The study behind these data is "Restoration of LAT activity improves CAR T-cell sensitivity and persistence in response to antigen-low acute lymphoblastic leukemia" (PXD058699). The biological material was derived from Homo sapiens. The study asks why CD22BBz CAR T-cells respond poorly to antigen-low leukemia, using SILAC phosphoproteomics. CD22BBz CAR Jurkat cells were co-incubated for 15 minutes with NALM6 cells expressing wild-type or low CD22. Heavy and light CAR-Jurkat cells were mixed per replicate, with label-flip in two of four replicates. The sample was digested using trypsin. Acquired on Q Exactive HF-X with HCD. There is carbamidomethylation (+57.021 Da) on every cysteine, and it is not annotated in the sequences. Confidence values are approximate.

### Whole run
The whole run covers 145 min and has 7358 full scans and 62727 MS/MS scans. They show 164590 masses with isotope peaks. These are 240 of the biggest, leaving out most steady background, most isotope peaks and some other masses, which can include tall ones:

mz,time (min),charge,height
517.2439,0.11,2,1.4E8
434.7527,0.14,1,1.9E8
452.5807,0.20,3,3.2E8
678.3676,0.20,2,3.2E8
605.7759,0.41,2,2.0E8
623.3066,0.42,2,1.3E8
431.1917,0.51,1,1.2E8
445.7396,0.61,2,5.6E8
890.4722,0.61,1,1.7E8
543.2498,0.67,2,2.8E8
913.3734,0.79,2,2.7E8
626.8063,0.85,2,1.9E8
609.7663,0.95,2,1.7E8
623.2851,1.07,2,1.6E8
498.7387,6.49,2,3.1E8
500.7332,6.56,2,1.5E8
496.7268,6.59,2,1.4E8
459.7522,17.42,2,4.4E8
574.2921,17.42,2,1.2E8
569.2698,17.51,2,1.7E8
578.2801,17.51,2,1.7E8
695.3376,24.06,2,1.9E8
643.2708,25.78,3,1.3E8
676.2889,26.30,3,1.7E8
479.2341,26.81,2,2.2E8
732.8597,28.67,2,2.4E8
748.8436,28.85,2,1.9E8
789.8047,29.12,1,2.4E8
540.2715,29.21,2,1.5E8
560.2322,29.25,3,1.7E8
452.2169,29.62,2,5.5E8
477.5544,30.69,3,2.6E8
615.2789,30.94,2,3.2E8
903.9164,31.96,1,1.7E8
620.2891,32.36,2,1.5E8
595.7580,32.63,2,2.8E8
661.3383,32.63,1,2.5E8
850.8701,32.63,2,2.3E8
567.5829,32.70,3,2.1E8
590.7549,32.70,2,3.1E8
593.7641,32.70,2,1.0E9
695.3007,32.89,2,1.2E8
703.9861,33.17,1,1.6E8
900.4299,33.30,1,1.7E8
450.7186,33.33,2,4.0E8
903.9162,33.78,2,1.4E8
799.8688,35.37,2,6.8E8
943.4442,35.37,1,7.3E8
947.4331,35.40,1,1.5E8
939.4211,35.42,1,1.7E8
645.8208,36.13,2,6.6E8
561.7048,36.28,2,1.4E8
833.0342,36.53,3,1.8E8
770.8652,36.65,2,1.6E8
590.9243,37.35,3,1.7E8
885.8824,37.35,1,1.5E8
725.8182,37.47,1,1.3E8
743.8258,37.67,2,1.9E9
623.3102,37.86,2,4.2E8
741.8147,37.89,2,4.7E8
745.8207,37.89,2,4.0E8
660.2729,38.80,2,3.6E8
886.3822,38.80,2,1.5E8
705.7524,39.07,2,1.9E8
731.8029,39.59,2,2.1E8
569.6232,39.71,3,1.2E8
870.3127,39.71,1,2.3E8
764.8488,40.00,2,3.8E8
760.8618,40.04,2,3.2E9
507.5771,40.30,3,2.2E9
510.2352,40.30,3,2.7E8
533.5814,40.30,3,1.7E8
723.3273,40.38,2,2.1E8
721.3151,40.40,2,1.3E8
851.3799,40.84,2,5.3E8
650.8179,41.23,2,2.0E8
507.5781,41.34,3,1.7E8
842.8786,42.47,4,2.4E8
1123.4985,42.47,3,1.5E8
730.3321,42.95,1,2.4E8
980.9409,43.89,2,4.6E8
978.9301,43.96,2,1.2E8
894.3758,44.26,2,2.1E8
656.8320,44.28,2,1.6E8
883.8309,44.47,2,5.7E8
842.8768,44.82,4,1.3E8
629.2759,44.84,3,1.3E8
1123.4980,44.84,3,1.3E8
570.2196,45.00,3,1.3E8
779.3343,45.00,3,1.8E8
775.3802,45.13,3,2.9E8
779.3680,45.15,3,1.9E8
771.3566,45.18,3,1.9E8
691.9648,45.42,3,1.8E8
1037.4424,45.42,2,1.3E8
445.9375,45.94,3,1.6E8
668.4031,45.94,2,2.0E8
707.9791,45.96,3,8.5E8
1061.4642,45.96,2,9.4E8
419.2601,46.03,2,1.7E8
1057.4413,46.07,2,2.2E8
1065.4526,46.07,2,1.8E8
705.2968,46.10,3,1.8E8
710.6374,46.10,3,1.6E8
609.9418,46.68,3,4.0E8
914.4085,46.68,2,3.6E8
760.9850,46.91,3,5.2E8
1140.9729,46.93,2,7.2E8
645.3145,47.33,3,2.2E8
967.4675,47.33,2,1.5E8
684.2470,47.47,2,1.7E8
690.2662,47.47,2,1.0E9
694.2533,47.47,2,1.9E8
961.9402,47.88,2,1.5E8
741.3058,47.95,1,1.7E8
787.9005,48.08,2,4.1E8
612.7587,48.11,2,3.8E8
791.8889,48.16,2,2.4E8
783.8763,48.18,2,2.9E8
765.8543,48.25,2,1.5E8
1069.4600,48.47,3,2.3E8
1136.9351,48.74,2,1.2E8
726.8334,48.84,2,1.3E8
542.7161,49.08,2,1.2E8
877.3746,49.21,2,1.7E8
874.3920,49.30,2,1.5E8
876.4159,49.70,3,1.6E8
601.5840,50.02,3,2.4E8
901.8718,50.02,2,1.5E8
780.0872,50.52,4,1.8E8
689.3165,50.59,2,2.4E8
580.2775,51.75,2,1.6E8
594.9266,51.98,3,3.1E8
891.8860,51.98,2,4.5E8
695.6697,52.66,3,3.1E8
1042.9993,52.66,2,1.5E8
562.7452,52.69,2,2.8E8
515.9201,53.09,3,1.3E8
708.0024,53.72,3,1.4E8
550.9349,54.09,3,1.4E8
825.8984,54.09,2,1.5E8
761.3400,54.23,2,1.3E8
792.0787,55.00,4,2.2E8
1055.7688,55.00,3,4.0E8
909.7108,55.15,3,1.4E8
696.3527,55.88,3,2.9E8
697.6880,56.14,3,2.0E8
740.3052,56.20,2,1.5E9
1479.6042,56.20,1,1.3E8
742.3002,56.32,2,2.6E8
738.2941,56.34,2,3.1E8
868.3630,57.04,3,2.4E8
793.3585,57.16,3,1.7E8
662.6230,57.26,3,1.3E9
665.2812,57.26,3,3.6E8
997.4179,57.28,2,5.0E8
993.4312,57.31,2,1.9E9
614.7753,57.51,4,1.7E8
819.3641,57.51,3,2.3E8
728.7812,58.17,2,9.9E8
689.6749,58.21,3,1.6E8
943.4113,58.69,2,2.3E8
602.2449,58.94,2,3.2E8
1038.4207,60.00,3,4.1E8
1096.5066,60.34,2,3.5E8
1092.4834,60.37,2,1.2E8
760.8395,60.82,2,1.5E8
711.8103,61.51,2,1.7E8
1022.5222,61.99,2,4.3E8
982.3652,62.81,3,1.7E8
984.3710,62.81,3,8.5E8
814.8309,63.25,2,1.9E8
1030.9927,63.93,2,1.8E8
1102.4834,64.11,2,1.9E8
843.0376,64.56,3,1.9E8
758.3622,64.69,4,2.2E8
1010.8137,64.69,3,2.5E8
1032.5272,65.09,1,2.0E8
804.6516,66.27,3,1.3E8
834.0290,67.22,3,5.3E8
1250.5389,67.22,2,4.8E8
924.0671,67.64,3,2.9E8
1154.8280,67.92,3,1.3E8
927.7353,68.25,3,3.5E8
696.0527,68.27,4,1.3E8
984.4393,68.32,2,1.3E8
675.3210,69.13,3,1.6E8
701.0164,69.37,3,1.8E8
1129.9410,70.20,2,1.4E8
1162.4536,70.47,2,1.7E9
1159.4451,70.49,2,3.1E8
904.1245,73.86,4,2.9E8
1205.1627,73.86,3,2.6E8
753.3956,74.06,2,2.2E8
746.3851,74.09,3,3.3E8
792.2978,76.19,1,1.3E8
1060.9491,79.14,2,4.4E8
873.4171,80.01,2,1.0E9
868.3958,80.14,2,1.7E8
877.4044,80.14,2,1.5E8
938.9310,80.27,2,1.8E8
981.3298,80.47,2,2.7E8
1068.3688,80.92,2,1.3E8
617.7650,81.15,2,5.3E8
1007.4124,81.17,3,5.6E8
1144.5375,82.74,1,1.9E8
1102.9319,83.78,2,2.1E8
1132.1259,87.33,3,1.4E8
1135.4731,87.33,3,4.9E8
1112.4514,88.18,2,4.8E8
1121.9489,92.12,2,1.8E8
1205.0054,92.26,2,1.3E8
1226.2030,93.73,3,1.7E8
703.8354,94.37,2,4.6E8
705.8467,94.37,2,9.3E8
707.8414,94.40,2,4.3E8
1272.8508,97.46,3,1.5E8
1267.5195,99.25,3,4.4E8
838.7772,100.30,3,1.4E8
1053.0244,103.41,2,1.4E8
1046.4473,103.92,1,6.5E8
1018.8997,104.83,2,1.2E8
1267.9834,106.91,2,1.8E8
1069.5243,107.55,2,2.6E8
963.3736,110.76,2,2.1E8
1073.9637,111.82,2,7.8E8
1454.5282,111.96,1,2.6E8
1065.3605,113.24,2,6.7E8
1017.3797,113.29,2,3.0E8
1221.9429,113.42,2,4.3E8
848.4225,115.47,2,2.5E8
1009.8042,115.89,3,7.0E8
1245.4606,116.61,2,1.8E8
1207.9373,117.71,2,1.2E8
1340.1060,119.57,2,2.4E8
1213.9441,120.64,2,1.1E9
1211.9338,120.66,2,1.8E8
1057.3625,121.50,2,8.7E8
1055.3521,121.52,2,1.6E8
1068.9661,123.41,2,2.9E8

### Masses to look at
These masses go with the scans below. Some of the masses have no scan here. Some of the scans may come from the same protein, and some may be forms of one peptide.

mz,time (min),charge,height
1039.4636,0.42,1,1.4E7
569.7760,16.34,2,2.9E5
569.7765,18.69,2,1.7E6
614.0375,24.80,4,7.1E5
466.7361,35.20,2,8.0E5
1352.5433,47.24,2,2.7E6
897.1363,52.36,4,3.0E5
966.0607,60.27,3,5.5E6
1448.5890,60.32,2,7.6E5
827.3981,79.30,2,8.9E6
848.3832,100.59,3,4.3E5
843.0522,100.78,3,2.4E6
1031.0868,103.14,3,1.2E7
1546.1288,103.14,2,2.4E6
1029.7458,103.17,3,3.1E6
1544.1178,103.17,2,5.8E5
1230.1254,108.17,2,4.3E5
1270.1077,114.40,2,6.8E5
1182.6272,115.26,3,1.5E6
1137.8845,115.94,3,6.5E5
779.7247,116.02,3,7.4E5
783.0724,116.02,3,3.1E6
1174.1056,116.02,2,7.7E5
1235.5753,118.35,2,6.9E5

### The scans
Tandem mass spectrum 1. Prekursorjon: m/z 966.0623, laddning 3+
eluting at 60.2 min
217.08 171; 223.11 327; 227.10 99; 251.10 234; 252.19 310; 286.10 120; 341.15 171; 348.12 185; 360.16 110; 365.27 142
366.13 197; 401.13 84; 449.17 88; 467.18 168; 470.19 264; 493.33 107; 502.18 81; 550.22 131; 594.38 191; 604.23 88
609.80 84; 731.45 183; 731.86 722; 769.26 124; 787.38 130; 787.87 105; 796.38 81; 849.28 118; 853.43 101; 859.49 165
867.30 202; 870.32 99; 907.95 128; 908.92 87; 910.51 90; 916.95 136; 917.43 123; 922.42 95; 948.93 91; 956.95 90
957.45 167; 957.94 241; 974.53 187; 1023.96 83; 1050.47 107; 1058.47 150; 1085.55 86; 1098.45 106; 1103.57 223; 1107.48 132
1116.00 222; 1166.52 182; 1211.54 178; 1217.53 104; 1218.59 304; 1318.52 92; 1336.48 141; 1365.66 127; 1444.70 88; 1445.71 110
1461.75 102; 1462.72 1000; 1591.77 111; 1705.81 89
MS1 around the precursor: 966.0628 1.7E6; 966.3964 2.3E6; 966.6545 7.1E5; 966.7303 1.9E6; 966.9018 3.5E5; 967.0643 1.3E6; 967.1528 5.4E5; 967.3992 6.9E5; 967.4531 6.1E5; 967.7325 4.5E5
ID: YSDTTDS(+79.97)DPENEPFDEDQHTQITK(+4.03) (secure, 99%)
Assignments:
217.08 int. DT
223.11 a_2
227.10 int. PE
251.10 b_2
252.19 y_2
341.15 int. PEN
348.12 b_3-H2O
360.16 int. PFD
365.27 y_3
366.13 b_3
449.17 b_4-H2O
467.18 b_4
470.19 int. PENE
493.33 y_4
550.22 b_5-H2O
594.38 y_5
604.23 int. PFDED
609.80 y_10²⁺
731.86 y_12²⁺
787.38 y_13-H2O²⁺
787.87 y_13-NH3²⁺
796.38 y_13²⁺
859.49 y_7
867.30 b_8-H3PO4
908.92 y_15-H2O²⁺
957.45 y_16-H2O²⁺
957.94 y_16-NH3²⁺
974.53 y_8
1023.96 y_17²⁺
1058.47 y_18-H3PO4²⁺
1085.55 y_9-H2O
1098.45 y_18-H2O²⁺
1103.57 y_9
1116.00 y_19-H3PO4²⁺
1166.52 y_20-H3PO4²⁺
1218.59 y_10
1336.48 b_12-H3PO4
1365.66 y_11
1444.70 y_12-H2O
1445.71 y_12-H2O 13C
1462.72 y_12
1591.77 y_13
1705.81 y_14

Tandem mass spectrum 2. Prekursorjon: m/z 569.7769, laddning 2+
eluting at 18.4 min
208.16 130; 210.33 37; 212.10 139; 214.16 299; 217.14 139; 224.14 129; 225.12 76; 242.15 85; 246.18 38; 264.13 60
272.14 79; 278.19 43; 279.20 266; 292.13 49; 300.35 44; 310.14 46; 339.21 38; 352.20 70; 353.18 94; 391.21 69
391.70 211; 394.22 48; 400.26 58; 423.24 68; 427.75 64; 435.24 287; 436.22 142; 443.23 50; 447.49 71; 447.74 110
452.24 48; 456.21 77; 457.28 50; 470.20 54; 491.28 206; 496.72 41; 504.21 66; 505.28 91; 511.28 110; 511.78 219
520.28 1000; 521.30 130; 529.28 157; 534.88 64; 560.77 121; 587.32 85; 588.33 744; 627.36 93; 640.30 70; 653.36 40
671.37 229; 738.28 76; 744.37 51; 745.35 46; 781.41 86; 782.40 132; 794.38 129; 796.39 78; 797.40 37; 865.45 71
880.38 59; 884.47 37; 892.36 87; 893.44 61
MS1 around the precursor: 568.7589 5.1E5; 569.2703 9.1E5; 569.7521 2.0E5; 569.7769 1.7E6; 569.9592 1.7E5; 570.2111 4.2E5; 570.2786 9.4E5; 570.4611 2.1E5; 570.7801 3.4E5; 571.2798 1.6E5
ID: QIQT(+79.97)PPDAGK(+4.03) (secure, 99%)
Assignments:
208.16 y_2
214.16 a_2
224.14 b_2-H2O
225.12 b_2-NH3
242.15 b_2
279.20 y_3
310.14 int. PPD
352.20 b_3-H2O
353.18 b_3-NH3
394.22 y_4
491.28 y_5
560.77 precursor-H2O²⁺
588.33 y_6
671.37 y_7-H3PO4
880.38 y_8-NH3

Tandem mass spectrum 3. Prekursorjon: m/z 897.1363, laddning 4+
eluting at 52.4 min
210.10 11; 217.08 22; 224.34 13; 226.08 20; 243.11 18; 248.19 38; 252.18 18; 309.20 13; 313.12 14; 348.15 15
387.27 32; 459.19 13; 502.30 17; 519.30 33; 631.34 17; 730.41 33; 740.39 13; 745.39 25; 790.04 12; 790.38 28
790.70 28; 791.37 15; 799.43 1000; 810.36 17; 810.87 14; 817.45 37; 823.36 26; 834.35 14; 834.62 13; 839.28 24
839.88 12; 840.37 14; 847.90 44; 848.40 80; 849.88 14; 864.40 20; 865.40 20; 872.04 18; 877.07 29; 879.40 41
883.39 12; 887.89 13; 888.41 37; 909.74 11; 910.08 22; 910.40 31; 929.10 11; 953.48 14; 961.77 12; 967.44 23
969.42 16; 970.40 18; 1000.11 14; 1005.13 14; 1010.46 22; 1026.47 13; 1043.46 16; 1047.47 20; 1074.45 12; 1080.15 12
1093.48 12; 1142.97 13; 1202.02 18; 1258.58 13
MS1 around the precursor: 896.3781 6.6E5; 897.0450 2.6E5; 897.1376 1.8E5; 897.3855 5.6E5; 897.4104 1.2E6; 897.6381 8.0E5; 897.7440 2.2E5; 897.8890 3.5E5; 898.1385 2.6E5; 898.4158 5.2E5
ID: DTNQEDGVIISEHGEDEMDM(+15.99)ES(+79.97)EK(+4.03)EEEK(+4.03)PK(+4.03) (uncertain, 45%); DTNQEDGVIISEHGEDEM(+15.99)DMES(+79.97)EK(+4.03)EEEK(+4.03)PK(+4.03) (outside chance, 30%); DTNQEDGVIIS(+79.97)EHGEDEM(+15.99)DMESEK(+4.03)EEEK(+4.03)PK(+4.03) (outside chance, 5%)
Same sequence; the site is what is uncertain.
Assignments (first sequence):
217.08 b_2
248.19 y_2
313.12 b_3-H2O
459.19 b_4
834.35 y_20³⁺
872.04 y_21³⁺
909.74 y_22³⁺
961.77 y_24³⁺
1000.11 y_25³⁺
1074.45 y_17²⁺
1142.97 y_18²⁺
1202.02 y_20-H3PO4²⁺
1258.58 y_21-H3PO4²⁺

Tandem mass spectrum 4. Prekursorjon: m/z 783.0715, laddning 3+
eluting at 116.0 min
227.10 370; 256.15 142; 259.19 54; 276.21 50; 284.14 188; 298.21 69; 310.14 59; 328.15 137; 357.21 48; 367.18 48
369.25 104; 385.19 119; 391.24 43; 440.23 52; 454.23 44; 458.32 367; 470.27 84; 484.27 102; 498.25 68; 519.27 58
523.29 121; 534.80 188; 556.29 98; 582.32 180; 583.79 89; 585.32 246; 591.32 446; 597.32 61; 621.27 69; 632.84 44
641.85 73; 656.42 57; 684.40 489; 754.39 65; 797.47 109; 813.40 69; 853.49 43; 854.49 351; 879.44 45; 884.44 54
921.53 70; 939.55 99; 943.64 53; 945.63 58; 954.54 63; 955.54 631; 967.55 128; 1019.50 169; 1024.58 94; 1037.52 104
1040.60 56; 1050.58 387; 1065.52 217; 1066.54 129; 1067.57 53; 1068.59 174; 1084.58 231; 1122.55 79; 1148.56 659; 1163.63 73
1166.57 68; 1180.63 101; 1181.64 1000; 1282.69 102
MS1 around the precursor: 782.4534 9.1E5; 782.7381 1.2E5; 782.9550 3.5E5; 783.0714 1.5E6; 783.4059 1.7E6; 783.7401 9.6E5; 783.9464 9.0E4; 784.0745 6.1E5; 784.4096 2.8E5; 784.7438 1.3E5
ID: IR(+6.02)LS(+79.97)PEPWTPETGLVTDAFK(+4.03) (secure, 99%)
Assignments:
227.10 int. PE
256.15 int. PW-CO
259.19 b_2-NH3
276.21 b_2
284.14 int. PW
298.21 y_2
310.14 int. TPE-H2O
328.15 int. TPE
367.18 int. PWT-H2O
369.25 y_3
385.19 int. PWT
391.24 b_7-H3PO4²⁺
440.23 b_7²⁺
458.32 b_4-H3PO4
484.27 y_4
498.25 int. PETGL
534.80 b_9-H3PO4²⁺
556.29 b_4
582.32 y_11-H2O²⁺
583.79 b_9²⁺
585.32 y_5
591.32 y_11²⁺
597.32 int. PETGLV
632.84 y_12-H2O²⁺
641.85 y_12²⁺
797.47 y_7
854.49 y_8
879.44 b_7
955.54 y_9
967.55 b_8-H3PO4
1065.52 b_8
1068.59 b_9-H3PO4
1084.58 y_10
1148.56 b_9-H2O
1163.63 y_11-H2O
1166.57 b_9
1181.64 y_11
1282.69 y_12

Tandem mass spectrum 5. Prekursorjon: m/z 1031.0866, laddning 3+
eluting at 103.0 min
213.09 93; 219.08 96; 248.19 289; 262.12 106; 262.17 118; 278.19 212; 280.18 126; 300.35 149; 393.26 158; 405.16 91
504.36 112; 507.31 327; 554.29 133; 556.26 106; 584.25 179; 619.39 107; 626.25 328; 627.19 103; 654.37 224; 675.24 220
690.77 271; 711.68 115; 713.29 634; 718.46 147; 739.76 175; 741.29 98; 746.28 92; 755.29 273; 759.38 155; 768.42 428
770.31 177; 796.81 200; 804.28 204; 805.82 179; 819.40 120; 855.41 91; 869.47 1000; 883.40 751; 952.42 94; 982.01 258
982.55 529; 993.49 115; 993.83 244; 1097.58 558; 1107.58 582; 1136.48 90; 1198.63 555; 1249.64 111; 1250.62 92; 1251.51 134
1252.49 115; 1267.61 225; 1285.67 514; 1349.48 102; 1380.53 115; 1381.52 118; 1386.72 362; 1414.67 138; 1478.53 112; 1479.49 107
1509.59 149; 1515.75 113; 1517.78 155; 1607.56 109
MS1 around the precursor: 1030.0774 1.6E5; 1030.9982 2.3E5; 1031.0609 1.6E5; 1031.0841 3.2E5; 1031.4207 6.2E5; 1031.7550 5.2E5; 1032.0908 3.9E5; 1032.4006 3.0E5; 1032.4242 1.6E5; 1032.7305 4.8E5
ID: M(+15.99)ADHLEGLS(+79.97)S(+79.97)DDEETSTDITNFNLEK(+4.03) (secure, 99%)
Assignments:
219.08 b_2
262.12 int. NF
262.17 y_2-H2O
280.18 y_2
393.26 y_3
405.16 int. TSTD
507.31 y_4
556.26 a_5
584.25 b_5
654.37 y_5
675.24 b_12-H3PO4²⁺
713.29 b_6
739.76 b_13-H3PO4²⁺
768.42 y_6
770.31 b_7
804.28 b_14-H3PO4²⁺
819.40 b_8-CH4SO
855.41 a_8
869.47 y_7
883.40 b_8
952.42 b_9-H3PO4
982.55 y_8
1097.58 y_9
1198.63 y_10
1285.67 y_11
1349.48 b_12-H3PO4
1386.72 y_12
1478.53 b_13-H3PO4
1515.75 y_13
1607.56 b_14-H3PO4

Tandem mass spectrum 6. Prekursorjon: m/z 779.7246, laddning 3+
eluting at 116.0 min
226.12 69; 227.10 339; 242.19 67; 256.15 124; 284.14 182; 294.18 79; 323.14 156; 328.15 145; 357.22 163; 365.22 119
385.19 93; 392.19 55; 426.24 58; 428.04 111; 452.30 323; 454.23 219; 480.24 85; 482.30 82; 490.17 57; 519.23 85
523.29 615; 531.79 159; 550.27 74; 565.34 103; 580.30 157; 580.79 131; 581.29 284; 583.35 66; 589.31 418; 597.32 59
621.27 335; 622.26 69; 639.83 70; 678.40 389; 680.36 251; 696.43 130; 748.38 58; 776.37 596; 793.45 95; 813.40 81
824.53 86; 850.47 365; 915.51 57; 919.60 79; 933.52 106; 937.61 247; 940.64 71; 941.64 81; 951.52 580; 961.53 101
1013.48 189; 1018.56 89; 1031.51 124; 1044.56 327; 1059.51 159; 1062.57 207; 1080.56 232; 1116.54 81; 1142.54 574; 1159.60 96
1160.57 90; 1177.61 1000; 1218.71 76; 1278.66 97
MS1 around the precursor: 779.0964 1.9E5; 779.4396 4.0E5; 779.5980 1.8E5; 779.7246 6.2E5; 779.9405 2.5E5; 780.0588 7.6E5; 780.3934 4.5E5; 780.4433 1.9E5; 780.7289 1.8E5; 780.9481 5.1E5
ID: IRLS(+79.97)PEPWTPETGLVTDAFK (secure, 99%)
Assignments:
227.10 int. PE
256.15 int. PW-CO
284.14 int. PW
294.18 y_2
328.15 int. TPE
365.22 y_3
385.19 int. PWT
452.30 b_4-H3PO4
480.24 y_4
531.79 b_9-H3PO4²⁺
550.27 b_4
580.30 y_11-H2O²⁺
580.79 y_11-NH3²⁺
581.29 y_5
589.31 y_11²⁺
597.32 int. PETGLV
639.83 y_12²⁺
680.36 y_6
748.38 a_6
776.37 b_6
793.45 y_7
850.47 y_8
951.52 y_9
961.53 b_8-H3PO4
1013.48 b_18-H2O²⁺
1031.51 a_8
1059.51 b_8
1062.57 b_9-H3PO4
1080.56 y_10
1142.54 b_9-H2O
1159.60 y_11-H2O
1160.57 y_11-NH3
1177.61 y_11
1278.66 y_12

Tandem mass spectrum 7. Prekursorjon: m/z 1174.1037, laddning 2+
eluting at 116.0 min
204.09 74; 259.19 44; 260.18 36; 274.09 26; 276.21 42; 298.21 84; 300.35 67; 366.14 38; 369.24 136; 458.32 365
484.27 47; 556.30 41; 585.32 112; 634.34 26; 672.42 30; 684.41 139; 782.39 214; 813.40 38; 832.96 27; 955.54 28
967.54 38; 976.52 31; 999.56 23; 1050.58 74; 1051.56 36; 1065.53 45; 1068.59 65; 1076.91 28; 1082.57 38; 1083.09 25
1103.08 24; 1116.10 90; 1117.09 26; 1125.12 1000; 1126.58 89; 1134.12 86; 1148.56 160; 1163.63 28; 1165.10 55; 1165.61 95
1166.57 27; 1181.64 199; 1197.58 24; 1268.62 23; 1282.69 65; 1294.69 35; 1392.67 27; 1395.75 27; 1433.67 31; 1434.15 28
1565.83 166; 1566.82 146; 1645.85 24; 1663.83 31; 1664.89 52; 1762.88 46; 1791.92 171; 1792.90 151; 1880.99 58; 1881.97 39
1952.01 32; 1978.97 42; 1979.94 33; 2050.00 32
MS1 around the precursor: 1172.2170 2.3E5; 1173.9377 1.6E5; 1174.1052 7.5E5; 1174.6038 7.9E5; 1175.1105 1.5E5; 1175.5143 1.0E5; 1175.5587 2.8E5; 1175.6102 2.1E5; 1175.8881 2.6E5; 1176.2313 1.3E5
The same neutral mass as scan 4, at another charge and at about the same time. The peaks in common include that scan's b_9, y_2, y_3, y_4, y_5, y_9, y_11 and y_12.
ID: IR(+6.02)LS(+79.97)PEPWTPETGLVTDAFK(+4.03) (secure, 99%)
Assignments:
259.19 b_2-NH3
276.21 b_2
298.21 y_2
369.24 y_3
458.32 b_4-H3PO4
484.27 y_4
556.30 b_4
585.32 y_5
684.41 b_6-H3PO4
782.39 b_6
832.96 b_15-H3PO4²⁺
955.54 y_9
967.54 b_8-H3PO4
976.52 b_18-H3PO4²⁺
1065.53 b_8
1068.59 b_9-H3PO4
1125.12 precursor-H3PO4²⁺
1148.56 b_9-H2O
1163.63 y_11-H2O
1165.10 precursor-H2O²⁺
1165.61 precursor-NH3²⁺
1166.57 b_9
1181.64 y_11
1282.69 y_12
1294.69 b_11-H3PO4
1392.67 b_11
1395.75 b_12-H3PO4
1565.83 y_14
1663.83 b_14
1664.89 b_15-H3PO4
1762.88 b_15
1791.92 y_16
1880.99 b_17-H3PO4
1952.01 b_18-H3PO4
1978.97 b_17
2050.00 b_18

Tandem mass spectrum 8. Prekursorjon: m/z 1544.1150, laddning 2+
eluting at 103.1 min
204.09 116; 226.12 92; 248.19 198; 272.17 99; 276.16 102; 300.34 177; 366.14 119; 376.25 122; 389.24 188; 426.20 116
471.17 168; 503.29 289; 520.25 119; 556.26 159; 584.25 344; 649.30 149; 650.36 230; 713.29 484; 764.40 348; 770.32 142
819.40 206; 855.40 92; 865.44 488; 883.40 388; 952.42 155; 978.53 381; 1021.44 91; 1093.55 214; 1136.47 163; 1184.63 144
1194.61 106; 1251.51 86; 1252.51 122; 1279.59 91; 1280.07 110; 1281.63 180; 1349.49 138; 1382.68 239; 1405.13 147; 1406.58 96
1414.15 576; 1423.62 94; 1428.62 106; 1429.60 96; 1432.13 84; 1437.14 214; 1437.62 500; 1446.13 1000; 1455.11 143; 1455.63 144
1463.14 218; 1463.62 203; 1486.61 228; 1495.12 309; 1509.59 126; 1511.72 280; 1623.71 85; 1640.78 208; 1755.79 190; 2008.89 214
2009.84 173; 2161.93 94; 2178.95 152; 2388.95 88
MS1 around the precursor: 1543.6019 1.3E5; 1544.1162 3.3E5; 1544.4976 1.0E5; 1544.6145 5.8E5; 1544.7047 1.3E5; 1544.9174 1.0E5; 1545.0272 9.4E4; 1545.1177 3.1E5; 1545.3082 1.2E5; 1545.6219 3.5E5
Against scan 5, the neutral mass is about 4.02 Da lighter. Recurring here: that scan's b_5, b_6, b_7 and b_8. Moved by the same mass: scan 5's y_2 to 276.16, y_3 to 389.24, y_4 to 503.29, y_5 to 650.36, y_6 to 764.40.
ID: M(+15.99)ADHLEGLS(+79.97)S(+79.97)DDEETSTDITNFNLEK (secure, 98%)
Assignments:
276.16 y_2
389.24 y_3
471.17 b_4
503.29 y_4
520.25 b_5-CH4SO
556.26 a_5
584.25 b_5
649.30 b_6-CH4SO
650.36 y_5
713.29 b_6
764.40 y_6
770.32 b_7
855.40 a_8
865.44 y_7
883.40 b_8
952.42 b_9-H3PO4
978.53 y_8
1093.55 y_9
1194.61 y_10
1281.63 y_11
1349.49 b_12-H3PO4
1382.68 y_12
1495.12 precursor-H3PO4²⁺
1511.72 y_13
1640.78 y_14
1755.79 y_15

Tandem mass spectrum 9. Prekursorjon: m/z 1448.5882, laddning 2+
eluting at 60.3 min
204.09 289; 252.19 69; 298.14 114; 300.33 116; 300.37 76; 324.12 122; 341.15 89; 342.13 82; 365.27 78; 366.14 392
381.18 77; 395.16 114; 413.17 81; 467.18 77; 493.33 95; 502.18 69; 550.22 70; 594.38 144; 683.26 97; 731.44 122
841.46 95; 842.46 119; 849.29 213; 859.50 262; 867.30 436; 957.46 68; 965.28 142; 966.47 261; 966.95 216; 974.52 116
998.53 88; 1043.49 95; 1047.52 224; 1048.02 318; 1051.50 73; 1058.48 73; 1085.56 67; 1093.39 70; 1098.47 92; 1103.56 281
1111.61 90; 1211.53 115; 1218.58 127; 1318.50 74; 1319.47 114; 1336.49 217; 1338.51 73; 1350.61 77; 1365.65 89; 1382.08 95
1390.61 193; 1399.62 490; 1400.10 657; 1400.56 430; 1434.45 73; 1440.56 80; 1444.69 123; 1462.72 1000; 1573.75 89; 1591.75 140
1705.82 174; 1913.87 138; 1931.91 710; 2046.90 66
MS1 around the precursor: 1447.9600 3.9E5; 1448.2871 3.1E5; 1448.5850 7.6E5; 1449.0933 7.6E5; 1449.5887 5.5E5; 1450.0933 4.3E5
The same neutral mass as scan 1, at another charge and at about the same time. Shared peaks include that scan's y_7, y_8, y_9, y_10, y_11, y_12, y_13 and y_14.
ID: YSDTTDS(+79.97)DPENEPFDEDQHTQITK(+4.03) (secure, 98%)
Assignments:
252.19 y_2
324.12 int. DPE-H2O
341.15 int. PEN
342.13 int. DPE
365.27 y_3
467.18 b_4
493.33 y_4
550.22 b_5-H2O
594.38 y_5
683.26 b_6
731.44 y_6
842.46 y_7-NH3
859.50 y_7
867.30 b_8-H3PO4
957.46 y_16-H2O²⁺
965.28 b_8
966.47 y_16²⁺
974.52 y_8
1058.48 y_18-H3PO4²⁺
1085.56 y_9-H2O
1093.39 b_10-H3PO4
1098.47 y_18-H2O²⁺
1103.56 y_9
1218.58 y_10
1336.49 b_12-H3PO4
1365.65 y_11
1399.62 precursor-H3PO4²⁺
1434.45 b_12
1444.69 y_12-H2O
1462.72 y_12
1573.75 y_13-H2O
1591.75 y_13
1705.82 y_14
1913.87 y_16-H2O
1931.91 y_16
2046.90 y_17

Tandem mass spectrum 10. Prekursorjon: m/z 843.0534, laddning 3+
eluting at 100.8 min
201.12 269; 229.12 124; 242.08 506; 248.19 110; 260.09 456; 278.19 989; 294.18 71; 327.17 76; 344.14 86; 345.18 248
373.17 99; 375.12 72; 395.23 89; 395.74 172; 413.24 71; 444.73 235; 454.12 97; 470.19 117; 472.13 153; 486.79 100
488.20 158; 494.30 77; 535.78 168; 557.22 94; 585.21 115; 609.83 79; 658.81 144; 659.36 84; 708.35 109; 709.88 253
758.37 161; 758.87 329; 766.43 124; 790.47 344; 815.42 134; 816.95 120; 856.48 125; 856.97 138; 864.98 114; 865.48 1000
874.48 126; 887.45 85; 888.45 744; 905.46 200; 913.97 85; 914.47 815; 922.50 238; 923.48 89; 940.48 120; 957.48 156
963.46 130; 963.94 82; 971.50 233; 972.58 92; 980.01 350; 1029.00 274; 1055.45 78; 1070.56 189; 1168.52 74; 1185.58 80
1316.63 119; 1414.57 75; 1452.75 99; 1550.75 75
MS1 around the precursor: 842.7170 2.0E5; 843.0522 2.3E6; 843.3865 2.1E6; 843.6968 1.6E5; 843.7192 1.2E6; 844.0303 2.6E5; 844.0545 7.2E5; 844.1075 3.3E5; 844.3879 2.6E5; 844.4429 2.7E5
ID: GSDIDNPTLTVMDIS(+79.97)PPSR(+6.02)S(+79.97)PR(+6.02) (probable, 95%); GSDIDNPTLTVMDIS(+79.97)PPS(+79.97)R(+6.02)SPR(+6.02) (outside chance, 5%)
Same sequence; the site is what is uncertain.
Assignments (first sequence):
201.12 int. TV
229.12 int. DI
242.08 b_3-H2O
260.09 b_3
278.19 y_2
344.14 int. DID
345.18 a_4
373.17 b_4
395.74 y_7-H3PO4²⁺
413.24 int. PTLT
444.73 y_7²⁺
470.19 b_5-H2O
488.20 b_5
535.78 y_9-H3PO4²⁺
585.21 b_6-NH3
658.81 y_11-H3PO4²⁺
708.35 y_12-H3PO4²⁺
758.87 y_13-H3PO4²⁺
790.47 y_7-H3PO4
815.42 y_14-H3PO4²⁺
888.45 y_7
914.47 y_16-H3PO4²⁺
957.48 y_8-H3PO4
963.46 y_16²⁺
971.50 y_17-H3PO4²⁺
1029.00 y_18-H3PO4²⁺
1055.45 y_8
1070.56 y_9-H3PO4
1168.52 y_9
1185.58 y_10-H3PO4
1316.63 y_11-H3PO4

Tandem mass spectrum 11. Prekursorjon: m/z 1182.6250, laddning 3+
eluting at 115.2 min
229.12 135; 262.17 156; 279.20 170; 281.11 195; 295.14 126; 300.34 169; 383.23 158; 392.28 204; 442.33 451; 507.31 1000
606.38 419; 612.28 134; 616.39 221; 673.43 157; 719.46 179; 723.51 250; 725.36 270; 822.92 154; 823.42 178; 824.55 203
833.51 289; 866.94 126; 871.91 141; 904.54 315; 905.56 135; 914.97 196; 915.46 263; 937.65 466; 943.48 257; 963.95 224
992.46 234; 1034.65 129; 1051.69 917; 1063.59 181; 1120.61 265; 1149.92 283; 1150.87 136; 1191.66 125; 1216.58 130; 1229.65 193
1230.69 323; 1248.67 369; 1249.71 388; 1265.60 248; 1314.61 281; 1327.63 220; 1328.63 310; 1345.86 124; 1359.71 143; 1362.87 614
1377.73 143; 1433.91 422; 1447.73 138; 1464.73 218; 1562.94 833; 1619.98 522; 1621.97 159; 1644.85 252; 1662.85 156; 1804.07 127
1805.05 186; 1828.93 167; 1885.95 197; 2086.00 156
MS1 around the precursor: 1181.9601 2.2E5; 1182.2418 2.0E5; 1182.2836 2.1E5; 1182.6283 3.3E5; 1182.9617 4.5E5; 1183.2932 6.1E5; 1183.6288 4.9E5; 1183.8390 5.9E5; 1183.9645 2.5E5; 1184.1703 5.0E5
ID: K(+4.03)PVLPALTINPTIAEGPS(+79.97)PTSEGASEANLVDLQK(+4.03) (uncertain, 45%); K(+4.03)PVLPALTINPTIAEGPSPT(+79.97)SEGASEANLVDLQK(+4.03) (outside chance, 30%); K(+4.03)PVLPALTINPTIAEGPSPTS(+79.97)EGASEANLVDLQK(+4.03) (outside chance, 25%)
Same sequence; the site is what is uncertain.
Assignments (first sequence):
229.12 int. DL
262.17 y_2-NH3
279.20 y_2
383.23 int. PALT
392.28 y_3
442.33 b_4
507.31 y_4
606.38 y_5
616.39 b_12-H2O²⁺
673.43 b_13-NH3²⁺
719.46 y_6
723.51 b_7
822.92 y_16-H2O²⁺
823.42 y_16-NH3²⁺
824.55 b_8
833.51 y_7
904.54 y_8
914.97 y_18-H3PO4²⁺
915.46 y_18-H3PO4²⁺ 13C
937.65 b_9
943.48 y_19-H3PO4²⁺
963.95 y_18²⁺
992.46 y_19²⁺
1034.65 b_10-NH3
1051.69 b_10
1120.61 y_10
1191.66 y_11
1248.67 y_12
1345.86 b_13-NH3
1359.71 y_13-H2O
1362.87 b_13
1377.73 y_13
1433.91 b_14
1447.73 y_14-NH3
1464.73 y_14
1562.94 b_15
1619.98 b_16
1644.85 y_16-H2O
1662.85 y_16
1828.93 y_18-H3PO4
1885.95 y_19-H3PO4
2086.00 y_21-H3PO4

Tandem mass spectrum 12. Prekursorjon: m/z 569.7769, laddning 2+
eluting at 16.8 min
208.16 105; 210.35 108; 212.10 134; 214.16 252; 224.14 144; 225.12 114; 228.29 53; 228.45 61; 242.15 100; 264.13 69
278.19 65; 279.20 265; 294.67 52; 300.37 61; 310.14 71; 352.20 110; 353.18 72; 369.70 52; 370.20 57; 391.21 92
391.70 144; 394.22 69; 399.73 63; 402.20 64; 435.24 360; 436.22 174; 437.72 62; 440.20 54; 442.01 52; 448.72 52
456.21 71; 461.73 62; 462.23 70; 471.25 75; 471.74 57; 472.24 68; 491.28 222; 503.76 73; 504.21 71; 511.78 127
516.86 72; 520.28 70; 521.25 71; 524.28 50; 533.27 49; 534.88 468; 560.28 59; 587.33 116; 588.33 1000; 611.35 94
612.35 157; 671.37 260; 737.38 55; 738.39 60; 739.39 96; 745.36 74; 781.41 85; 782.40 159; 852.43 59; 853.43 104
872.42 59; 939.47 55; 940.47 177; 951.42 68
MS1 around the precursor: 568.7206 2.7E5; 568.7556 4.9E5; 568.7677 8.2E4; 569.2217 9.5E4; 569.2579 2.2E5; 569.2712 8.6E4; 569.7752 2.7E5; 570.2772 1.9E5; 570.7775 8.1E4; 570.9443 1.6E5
The same precursor as scan 2, but 2 min earlier. Recurring here: that scan's b_2, y_2, y_3, y_4, y_5 and y_6.
ID: QIQT(+79.97)PPDAGK(+4.03) (secure, 99%)
Assignments:
208.16 y_2
214.16 a_2
224.14 b_2-H2O
225.12 b_2-NH3
242.15 b_2
279.20 y_3
294.67 y_6²⁺
310.14 int. PPD
352.20 b_3-H2O
353.18 b_3-NH3
394.22 y_4
440.20 y_8-H2O²⁺
491.28 y_5
588.33 y_6
671.37 y_7-H3PO4

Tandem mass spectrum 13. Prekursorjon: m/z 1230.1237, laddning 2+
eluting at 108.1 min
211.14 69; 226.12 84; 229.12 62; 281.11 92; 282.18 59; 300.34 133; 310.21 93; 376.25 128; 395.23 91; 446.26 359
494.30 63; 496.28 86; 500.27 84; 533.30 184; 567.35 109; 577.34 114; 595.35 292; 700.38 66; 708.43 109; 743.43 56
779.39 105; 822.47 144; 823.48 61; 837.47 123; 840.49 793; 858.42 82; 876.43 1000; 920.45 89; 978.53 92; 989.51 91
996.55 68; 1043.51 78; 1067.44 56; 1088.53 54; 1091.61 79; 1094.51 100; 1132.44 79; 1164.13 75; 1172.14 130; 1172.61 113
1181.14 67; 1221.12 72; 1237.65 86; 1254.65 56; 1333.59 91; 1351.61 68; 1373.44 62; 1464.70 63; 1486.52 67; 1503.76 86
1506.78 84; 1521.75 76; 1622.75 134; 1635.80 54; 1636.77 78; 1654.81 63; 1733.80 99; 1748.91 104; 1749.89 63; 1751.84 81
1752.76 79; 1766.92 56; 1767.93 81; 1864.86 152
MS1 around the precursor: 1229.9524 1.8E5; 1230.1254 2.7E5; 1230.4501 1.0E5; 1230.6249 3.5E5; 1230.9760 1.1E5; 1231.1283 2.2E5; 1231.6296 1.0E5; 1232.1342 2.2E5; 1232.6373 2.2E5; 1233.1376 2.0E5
ID: TPSPLVLEGTIEQSS(+79.97)PPLSPTTK (favoured, 75%); TPSPLVLEGTIEQS(+79.97)SPPLSPTTK (outside chance, 20%)
Same sequence; the site is what is uncertain.
Assignments (first sequence):
211.14 int. PL
310.21 int. PLV
395.23 int. PSPL
446.26 y_4
494.30 int. PSPLV
496.28 b_5
533.30 y_5
567.35 a_6
577.34 b_6-H2O
595.35 b_6
708.43 b_7
743.43 y_7
822.47 y_8-H2O
837.47 b_8
840.49 y_8
996.55 y_10-H3PO4
1094.51 y_10
1181.14 precursor-H3PO4²⁺
1221.12 precursor-H2O²⁺
1237.65 b_12
1333.59 y_12-H2O
1351.61 y_12
1464.70 y_13
1622.75 y_15
1733.80 y_16-H2O
1766.92 y_17-H3PO4
1767.93 y_17-H3PO4 13C

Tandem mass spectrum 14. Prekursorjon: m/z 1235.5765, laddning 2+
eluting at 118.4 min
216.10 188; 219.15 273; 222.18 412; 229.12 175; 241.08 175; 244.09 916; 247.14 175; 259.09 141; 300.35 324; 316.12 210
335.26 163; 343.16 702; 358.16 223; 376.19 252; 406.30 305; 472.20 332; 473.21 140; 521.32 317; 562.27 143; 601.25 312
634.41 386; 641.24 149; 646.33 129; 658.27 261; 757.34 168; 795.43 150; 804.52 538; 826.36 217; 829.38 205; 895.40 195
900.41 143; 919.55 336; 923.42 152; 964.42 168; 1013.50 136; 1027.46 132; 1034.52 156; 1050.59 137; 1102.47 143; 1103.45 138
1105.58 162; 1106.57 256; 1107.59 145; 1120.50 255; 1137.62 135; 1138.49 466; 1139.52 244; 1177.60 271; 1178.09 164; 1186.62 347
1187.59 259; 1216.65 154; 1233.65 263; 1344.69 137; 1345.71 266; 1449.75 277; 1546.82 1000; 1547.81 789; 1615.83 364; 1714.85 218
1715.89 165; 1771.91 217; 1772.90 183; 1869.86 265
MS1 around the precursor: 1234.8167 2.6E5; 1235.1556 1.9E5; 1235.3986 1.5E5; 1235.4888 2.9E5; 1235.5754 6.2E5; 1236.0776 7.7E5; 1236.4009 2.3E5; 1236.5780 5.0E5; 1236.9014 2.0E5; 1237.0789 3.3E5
ID: NEVEEGVS(+79.97)PSQPSMDGILDAIAK(+4.03) (secure, 99%)
Assignments:
216.10 a_2
222.18 y_2
229.12 int. EV
241.08 int. EE-H2O
244.09 b_2
259.09 int. EE
316.12 int. EEG
335.26 y_3
343.16 b_3
358.16 int. EVE
406.30 y_4
472.20 b_4
521.32 y_5
601.25 b_5
634.41 y_6
641.24 b_6-NH3
658.27 b_6
757.34 b_7
804.52 y_8
826.36 b_8-H3PO4
919.55 y_9
923.42 b_9-H3PO4
1050.59 y_10
1137.62 y_11
1138.49 b_11-H3PO4
1216.65 y_12-H2O
1345.71 y_13-NH3
1449.75 y_14
1546.82 y_15
1615.83 y_16-H3PO4
1771.91 y_18-H3PO4

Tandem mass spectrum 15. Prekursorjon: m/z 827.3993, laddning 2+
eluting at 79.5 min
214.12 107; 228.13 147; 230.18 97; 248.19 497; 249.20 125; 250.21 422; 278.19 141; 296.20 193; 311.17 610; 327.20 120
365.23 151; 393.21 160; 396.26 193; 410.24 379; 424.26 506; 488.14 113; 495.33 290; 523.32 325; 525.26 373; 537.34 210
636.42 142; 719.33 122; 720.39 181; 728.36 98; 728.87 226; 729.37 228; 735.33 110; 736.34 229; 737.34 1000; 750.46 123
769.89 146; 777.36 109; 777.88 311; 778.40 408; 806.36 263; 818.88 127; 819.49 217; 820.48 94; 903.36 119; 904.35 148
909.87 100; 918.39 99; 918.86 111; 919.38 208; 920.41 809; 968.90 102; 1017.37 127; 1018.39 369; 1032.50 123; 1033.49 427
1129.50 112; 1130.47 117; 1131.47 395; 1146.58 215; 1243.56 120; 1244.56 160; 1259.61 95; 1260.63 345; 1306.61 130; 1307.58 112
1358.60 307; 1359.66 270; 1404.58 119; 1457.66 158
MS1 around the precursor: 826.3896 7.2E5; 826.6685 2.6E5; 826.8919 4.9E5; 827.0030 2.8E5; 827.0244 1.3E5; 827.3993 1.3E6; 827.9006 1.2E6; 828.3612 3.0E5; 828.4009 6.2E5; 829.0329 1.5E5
ID: VPVNLLNS(+79.97)PDCDVK(+4.03) (secure, 99%)
Assignments:
214.12 int. VN
228.13 int. NL
250.21 y_2
278.19 b_3-H2O
296.20 b_3
311.17 int. PVN
327.20 int. VNL
365.23 y_3
393.21 b_4-NH3
410.24 b_4
424.26 int. PVNL
488.14 int. PDCD
495.33 a_5
523.32 b_5
525.26 y_4
537.34 int. PVNLL
719.33 y_6-H2O
728.87 y_13-H3PO4²⁺
737.34 y_6
750.46 b_7
778.40 precursor-H3PO4²⁺
806.36 y_7-H3PO4
818.88 precursor-NH3²⁺
904.35 y_7
920.41 y_8-H3PO4
1018.39 y_8
1033.49 y_9-H3PO4
1131.47 y_9
1146.58 y_10-H3PO4
1244.56 y_10
1260.63 y_11-H3PO4
1306.61 b_12-H3PO4
1358.60 y_11
1404.58 b_12
1457.66 y_12

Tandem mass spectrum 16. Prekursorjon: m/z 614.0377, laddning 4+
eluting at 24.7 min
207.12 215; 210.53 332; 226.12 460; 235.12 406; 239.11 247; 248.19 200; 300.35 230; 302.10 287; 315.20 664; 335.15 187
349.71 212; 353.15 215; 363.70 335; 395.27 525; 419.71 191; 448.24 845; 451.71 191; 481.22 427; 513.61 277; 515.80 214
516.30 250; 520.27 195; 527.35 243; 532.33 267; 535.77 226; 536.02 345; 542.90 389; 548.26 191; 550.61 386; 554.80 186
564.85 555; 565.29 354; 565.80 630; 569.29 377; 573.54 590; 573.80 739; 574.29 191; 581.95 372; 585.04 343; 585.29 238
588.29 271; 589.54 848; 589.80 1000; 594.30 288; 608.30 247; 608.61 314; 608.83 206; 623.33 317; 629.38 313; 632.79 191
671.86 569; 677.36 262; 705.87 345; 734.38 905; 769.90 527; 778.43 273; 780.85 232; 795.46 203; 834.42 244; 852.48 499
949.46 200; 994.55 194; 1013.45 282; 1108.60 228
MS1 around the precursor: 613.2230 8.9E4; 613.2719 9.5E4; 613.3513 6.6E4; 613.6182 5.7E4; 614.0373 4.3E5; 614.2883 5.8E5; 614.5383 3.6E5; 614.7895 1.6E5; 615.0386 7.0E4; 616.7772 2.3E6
ID: no reliable match

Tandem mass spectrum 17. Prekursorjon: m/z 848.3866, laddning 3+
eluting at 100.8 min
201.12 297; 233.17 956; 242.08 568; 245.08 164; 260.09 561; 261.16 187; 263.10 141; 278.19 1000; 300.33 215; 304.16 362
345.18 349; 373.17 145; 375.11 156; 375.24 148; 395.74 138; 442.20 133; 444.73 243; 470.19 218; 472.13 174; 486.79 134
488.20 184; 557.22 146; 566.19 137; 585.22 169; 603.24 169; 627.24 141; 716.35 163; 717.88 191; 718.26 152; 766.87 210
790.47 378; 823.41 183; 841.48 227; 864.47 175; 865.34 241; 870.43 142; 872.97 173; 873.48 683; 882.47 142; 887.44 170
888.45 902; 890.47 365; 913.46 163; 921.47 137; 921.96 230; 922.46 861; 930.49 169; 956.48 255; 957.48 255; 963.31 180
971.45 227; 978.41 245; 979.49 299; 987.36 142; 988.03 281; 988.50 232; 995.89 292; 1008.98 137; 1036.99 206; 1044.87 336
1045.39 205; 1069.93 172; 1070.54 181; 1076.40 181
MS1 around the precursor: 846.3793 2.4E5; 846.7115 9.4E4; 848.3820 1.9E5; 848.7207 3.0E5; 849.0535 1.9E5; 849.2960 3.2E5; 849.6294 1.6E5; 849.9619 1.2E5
Against scan 10, this peptide measures about 16.00 Da heavier. Shared peaks include scan 10's b_3, b_4, b_5, y_2, y_7 and y_7²⁺. Moved by the same mass, divided by the ion's charge: that scan's y_16²⁺ to 971.45.
ID: GSDIDNPTLTVM(+15.99)DIS(+79.97)PPSR(+6.02)S(+79.97)PR(+6.02) (probable, 90%); GSDIDNPTLTVM(+15.99)DIS(+79.97)PPS(+79.97)R(+6.02)SPR(+6.02) (outside chance, 5%)
Same sequence; the site is what is uncertain.
Assignments (first sequence):
201.12 int. TV
242.08 b_3-H2O
260.09 b_3
278.19 y_2
304.16 y_4²⁺
345.18 a_4
373.17 b_4
395.74 y_7-H3PO4²⁺
444.73 y_7²⁺
470.19 b_5-H2O
488.20 b_5
585.22 b_6-NH3
716.35 y_12-H3PO4²⁺
766.87 y_13-H3PO4²⁺
790.47 y_7-H3PO4
823.41 y_14-H3PO4²⁺
888.45 y_7
922.46 y_16-H3PO4²⁺
957.48 y_8-H3PO4
971.45 y_16²⁺
979.49 y_17-H3PO4²⁺
1036.99 y_18-H3PO4²⁺

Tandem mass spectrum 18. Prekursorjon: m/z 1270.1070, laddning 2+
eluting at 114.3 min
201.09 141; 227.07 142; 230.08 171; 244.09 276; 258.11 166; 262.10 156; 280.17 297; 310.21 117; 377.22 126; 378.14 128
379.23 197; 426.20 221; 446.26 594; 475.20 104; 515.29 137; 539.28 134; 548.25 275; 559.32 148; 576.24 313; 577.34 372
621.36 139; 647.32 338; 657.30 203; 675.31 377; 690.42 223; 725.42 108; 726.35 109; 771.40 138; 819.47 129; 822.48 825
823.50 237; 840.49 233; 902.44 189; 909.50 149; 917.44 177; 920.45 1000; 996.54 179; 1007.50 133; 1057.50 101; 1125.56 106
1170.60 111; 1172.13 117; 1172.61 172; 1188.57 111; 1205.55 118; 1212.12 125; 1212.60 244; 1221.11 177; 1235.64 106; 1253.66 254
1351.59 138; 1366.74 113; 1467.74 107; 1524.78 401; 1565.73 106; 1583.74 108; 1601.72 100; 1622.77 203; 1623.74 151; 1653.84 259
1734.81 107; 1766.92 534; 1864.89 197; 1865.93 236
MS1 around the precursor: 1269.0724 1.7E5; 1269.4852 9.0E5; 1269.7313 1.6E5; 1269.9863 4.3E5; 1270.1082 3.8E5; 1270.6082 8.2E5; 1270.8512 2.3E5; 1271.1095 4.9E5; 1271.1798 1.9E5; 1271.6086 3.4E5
ID: TPS(+79.97)PLVLEGTIEQSSPPLS(+79.97)PTTK (uncertain, 50%); T(+79.97)PSPLVLEGTIEQSSPPLS(+79.97)PTTK (uncertain, 45%)
Same sequence; the site is what is uncertain.
Assignments (first sequence):
258.11 int. EQ
310.21 int. PLV
378.14 int. S(+79.97)PL
446.26 y_4
475.20 int. PS(+79.97)PL
515.29 y_5-H3PO4
548.25 a_5
576.24 b_5
577.34 b_6-H3PO4
647.32 a_6
657.30 b_6-H2O
675.31 b_6
690.42 b_7-H3PO4
725.42 y_7-H3PO4
726.35 y_6
819.47 b_8-H3PO4
822.48 y_8-H3PO4
902.44 y_8-H2O
909.50 y_9-H3PO4
917.44 b_8
920.45 y_8
996.54 y_10-H3PO4
1007.50 y_9
1057.50 b_10-H2O
1170.60 b_11-H2O
1188.57 b_11
1205.55 y_11-NH3
1221.11 precursor-H3PO4²⁺
1253.66 y_12-H3PO4
1351.59 y_12
1366.74 y_13-H3PO4
1467.74 y_14-H3PO4
1524.78 y_15-H3PO4
1565.73 y_14
1601.72 b_15-H2O
1622.77 y_15
1653.84 y_16-H3PO4
1734.81 y_16-NH3
1766.92 y_17-H3PO4
1864.89 y_17

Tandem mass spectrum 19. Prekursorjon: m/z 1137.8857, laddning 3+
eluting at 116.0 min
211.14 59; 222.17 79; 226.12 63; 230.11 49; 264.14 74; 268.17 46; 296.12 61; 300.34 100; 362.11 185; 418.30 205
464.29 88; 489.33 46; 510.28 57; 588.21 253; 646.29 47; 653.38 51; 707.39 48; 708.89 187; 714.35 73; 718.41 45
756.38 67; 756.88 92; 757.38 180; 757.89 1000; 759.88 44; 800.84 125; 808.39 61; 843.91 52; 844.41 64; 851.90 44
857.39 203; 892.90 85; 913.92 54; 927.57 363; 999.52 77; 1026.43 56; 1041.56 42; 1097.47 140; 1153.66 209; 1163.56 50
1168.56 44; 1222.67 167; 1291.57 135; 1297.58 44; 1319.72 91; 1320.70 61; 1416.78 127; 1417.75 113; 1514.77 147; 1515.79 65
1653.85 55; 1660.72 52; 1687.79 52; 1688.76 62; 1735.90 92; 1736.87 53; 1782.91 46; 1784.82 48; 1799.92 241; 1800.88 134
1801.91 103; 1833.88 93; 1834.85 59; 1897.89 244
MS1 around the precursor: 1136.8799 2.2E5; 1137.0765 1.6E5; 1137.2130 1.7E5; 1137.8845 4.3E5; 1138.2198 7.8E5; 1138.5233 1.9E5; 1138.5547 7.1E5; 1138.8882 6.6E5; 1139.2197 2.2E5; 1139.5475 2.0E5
ID: IPPM(+15.99)LS(+79.97)PVHVQDSTDLAPPS(+79.97)PEPPMLAPVAK(+4.03) (favoured, 80%); IPPM(+15.99)LSPVHVQDS(+79.97)TDLAPPS(+79.97)PEPPMLAPVAK(+4.03) (outside chance, 5%)
Same sequence; the site is what is uncertain.
Assignments (first sequence):
211.14 b_2
222.17 y_2
268.17 int. APV
362.11 int. PPS(+79.97)
418.30 y_4
464.29 y_9²⁺
489.33 y_5
510.28 int. PPMLA
588.21 int. PPS(+79.97)PE
708.89 y_14-H3PO4²⁺
757.89 y_14²⁺
808.39 b_15-H3PO4²⁺
857.39 b_15²⁺
913.92 b_16²⁺
927.57 y_9
1153.66 y_11
1222.67 y_12-H3PO4
1291.57 b_23²⁺
1416.78 y_14-H3PO4
1514.77 y_14
1799.92 b_17-H3PO4
1833.88 b_17-CH4SO
1897.89 b_17

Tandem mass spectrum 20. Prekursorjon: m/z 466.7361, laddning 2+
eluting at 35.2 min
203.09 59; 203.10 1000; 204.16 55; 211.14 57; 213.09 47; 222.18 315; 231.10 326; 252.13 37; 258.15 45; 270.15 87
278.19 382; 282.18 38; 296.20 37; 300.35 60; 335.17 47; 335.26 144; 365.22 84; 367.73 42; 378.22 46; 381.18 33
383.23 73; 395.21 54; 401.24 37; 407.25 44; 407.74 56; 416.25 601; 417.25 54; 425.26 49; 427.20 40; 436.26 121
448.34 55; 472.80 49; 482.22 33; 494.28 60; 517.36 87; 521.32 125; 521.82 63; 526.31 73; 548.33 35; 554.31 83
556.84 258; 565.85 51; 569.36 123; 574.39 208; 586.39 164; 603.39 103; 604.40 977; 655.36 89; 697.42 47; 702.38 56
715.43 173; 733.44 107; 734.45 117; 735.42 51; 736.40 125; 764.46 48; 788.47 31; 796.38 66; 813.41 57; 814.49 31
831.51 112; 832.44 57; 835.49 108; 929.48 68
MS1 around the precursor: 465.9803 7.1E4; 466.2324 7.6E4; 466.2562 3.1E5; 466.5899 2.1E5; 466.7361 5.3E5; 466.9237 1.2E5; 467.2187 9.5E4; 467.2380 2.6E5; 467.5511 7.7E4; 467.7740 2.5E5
ID: TESS(+79.97)LLAK(+4.03) (favoured, 80%); TES(+79.97)SLLAK(+4.03) (outside chance, 20%)
Same sequence; the site is what is uncertain.
Assignments (first sequence):
203.10 a_2
204.16 y_2-H2O
213.09 b_2-H2O
222.18 y_2
231.10 b_2
335.26 y_3
448.34 y_4
517.36 y_5-H3PO4
604.40 y_6-H3PO4
702.38 y_6
733.44 y_7-H3PO4
813.41 y_7-H2O

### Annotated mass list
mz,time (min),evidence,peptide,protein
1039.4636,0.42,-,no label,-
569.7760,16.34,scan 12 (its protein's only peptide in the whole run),QIQT(+79.97)PPDAGK(+4.03),TAF3 (rests on one peptide)
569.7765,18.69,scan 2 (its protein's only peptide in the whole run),QIQT(+79.97)PPDAGK(+4.03),TAF3 (rests on one peptide)
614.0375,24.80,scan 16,no label,-
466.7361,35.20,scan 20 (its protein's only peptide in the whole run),TESS(+79.97)LLAK(+4.03) (site uncertain),TTK (rests on one peptide)
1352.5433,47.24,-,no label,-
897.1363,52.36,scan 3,DTNQEDGVIISEHGEDEMDM(+15.99)ES(+79.97)EK(+4.03)EEEK(+4.03)PK(+4.03) (only a guess),"PAXBP1, if the peptide is right"
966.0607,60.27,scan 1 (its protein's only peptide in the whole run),YSDTTDS(+79.97)DPENEPFDEDQHTQITK(+4.03),PTEN (rests on one peptide)
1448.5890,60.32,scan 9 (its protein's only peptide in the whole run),YSDTTDS(+79.97)DPENEPFDEDQHTQITK(+4.03),PTEN (rests on one peptide)
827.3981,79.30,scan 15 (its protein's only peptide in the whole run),VPVNLLNS(+79.97)PDCDVK(+4.03),TTK (rests on one peptide)
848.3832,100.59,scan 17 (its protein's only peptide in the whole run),GSDIDNPTLTVM(+15.99)DIS(+79.97)PPSR(+6.02)S(+79.97)PR(+6.02) (site uncertain),MAP3K2 (rests on one peptide)
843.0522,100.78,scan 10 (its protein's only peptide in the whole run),GSDIDNPTLTVMDIS(+79.97)PPSR(+6.02)S(+79.97)PR(+6.02) (site uncertain),MAP3K2 (rests on one peptide)
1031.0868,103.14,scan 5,M(+15.99)ADHLEGLS(+79.97)S(+79.97)DDEETSTDITNFNLEK(+4.03),PAXBP1
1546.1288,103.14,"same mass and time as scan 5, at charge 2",M(+15.99)ADHLEGLS(+79.97)S(+79.97)DDEETSTDITNFNLEK(+4.03),PAXBP1
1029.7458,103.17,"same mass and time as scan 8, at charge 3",M(+15.99)ADHLEGLS(+79.97)S(+79.97)DDEETSTDITNFNLEK,PAXBP1
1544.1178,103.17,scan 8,M(+15.99)ADHLEGLS(+79.97)S(+79.97)DDEETSTDITNFNLEK,PAXBP1
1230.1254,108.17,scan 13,TPSPLVLEGTIEQSS(+79.97)PPLSPTTK (site uncertain),LSP1
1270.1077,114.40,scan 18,TPS(+79.97)PLVLEGTIEQSSPPLS(+79.97)PTTK (site uncertain),LSP1
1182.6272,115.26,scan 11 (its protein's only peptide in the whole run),K(+4.03)PVLPALTINPTIAEGPS(+79.97)PTSEGASEANLVDLQK(+4.03) (site uncertain),MAP2K2 (rests on one peptide)
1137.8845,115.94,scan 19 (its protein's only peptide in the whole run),IPPM(+15.99)LS(+79.97)PVHVQDSTDLAPPS(+79.97)PEPPMLAPVAK(+4.03) (site uncertain),TAF3 (rests on one peptide)
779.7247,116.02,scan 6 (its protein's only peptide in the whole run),IRLS(+79.97)PEPWTPETGLVTDAFK,ACSL3 (rests on one peptide)
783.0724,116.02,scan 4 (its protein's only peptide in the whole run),IR(+6.02)LS(+79.97)PEPWTPETGLVTDAFK(+4.03),ACSL3 (rests on one peptide)
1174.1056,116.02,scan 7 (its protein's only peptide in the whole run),IR(+6.02)LS(+79.97)PEPWTPETGLVTDAFK(+4.03),ACSL3 (rests on one peptide)
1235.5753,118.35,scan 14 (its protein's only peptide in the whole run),NEVEEGVS(+79.97)PSQPSMDGILDAIAK(+4.03),EXOC3 (rests on one peptide)

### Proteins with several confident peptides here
- Scans 2, 12 and 19: 2 peptides of Transcription initiation factor TFIID subunit 3 (TAF3, Q5VWG9). These scans cover residues 224-254 and 361-370 of its 929 residues.
- Scans 15 and 20: 2 peptides of Dual specificity protein kinase TTK (TTK, P33981). These scans cover residues 274-287 and 360-367 of its 857 residues.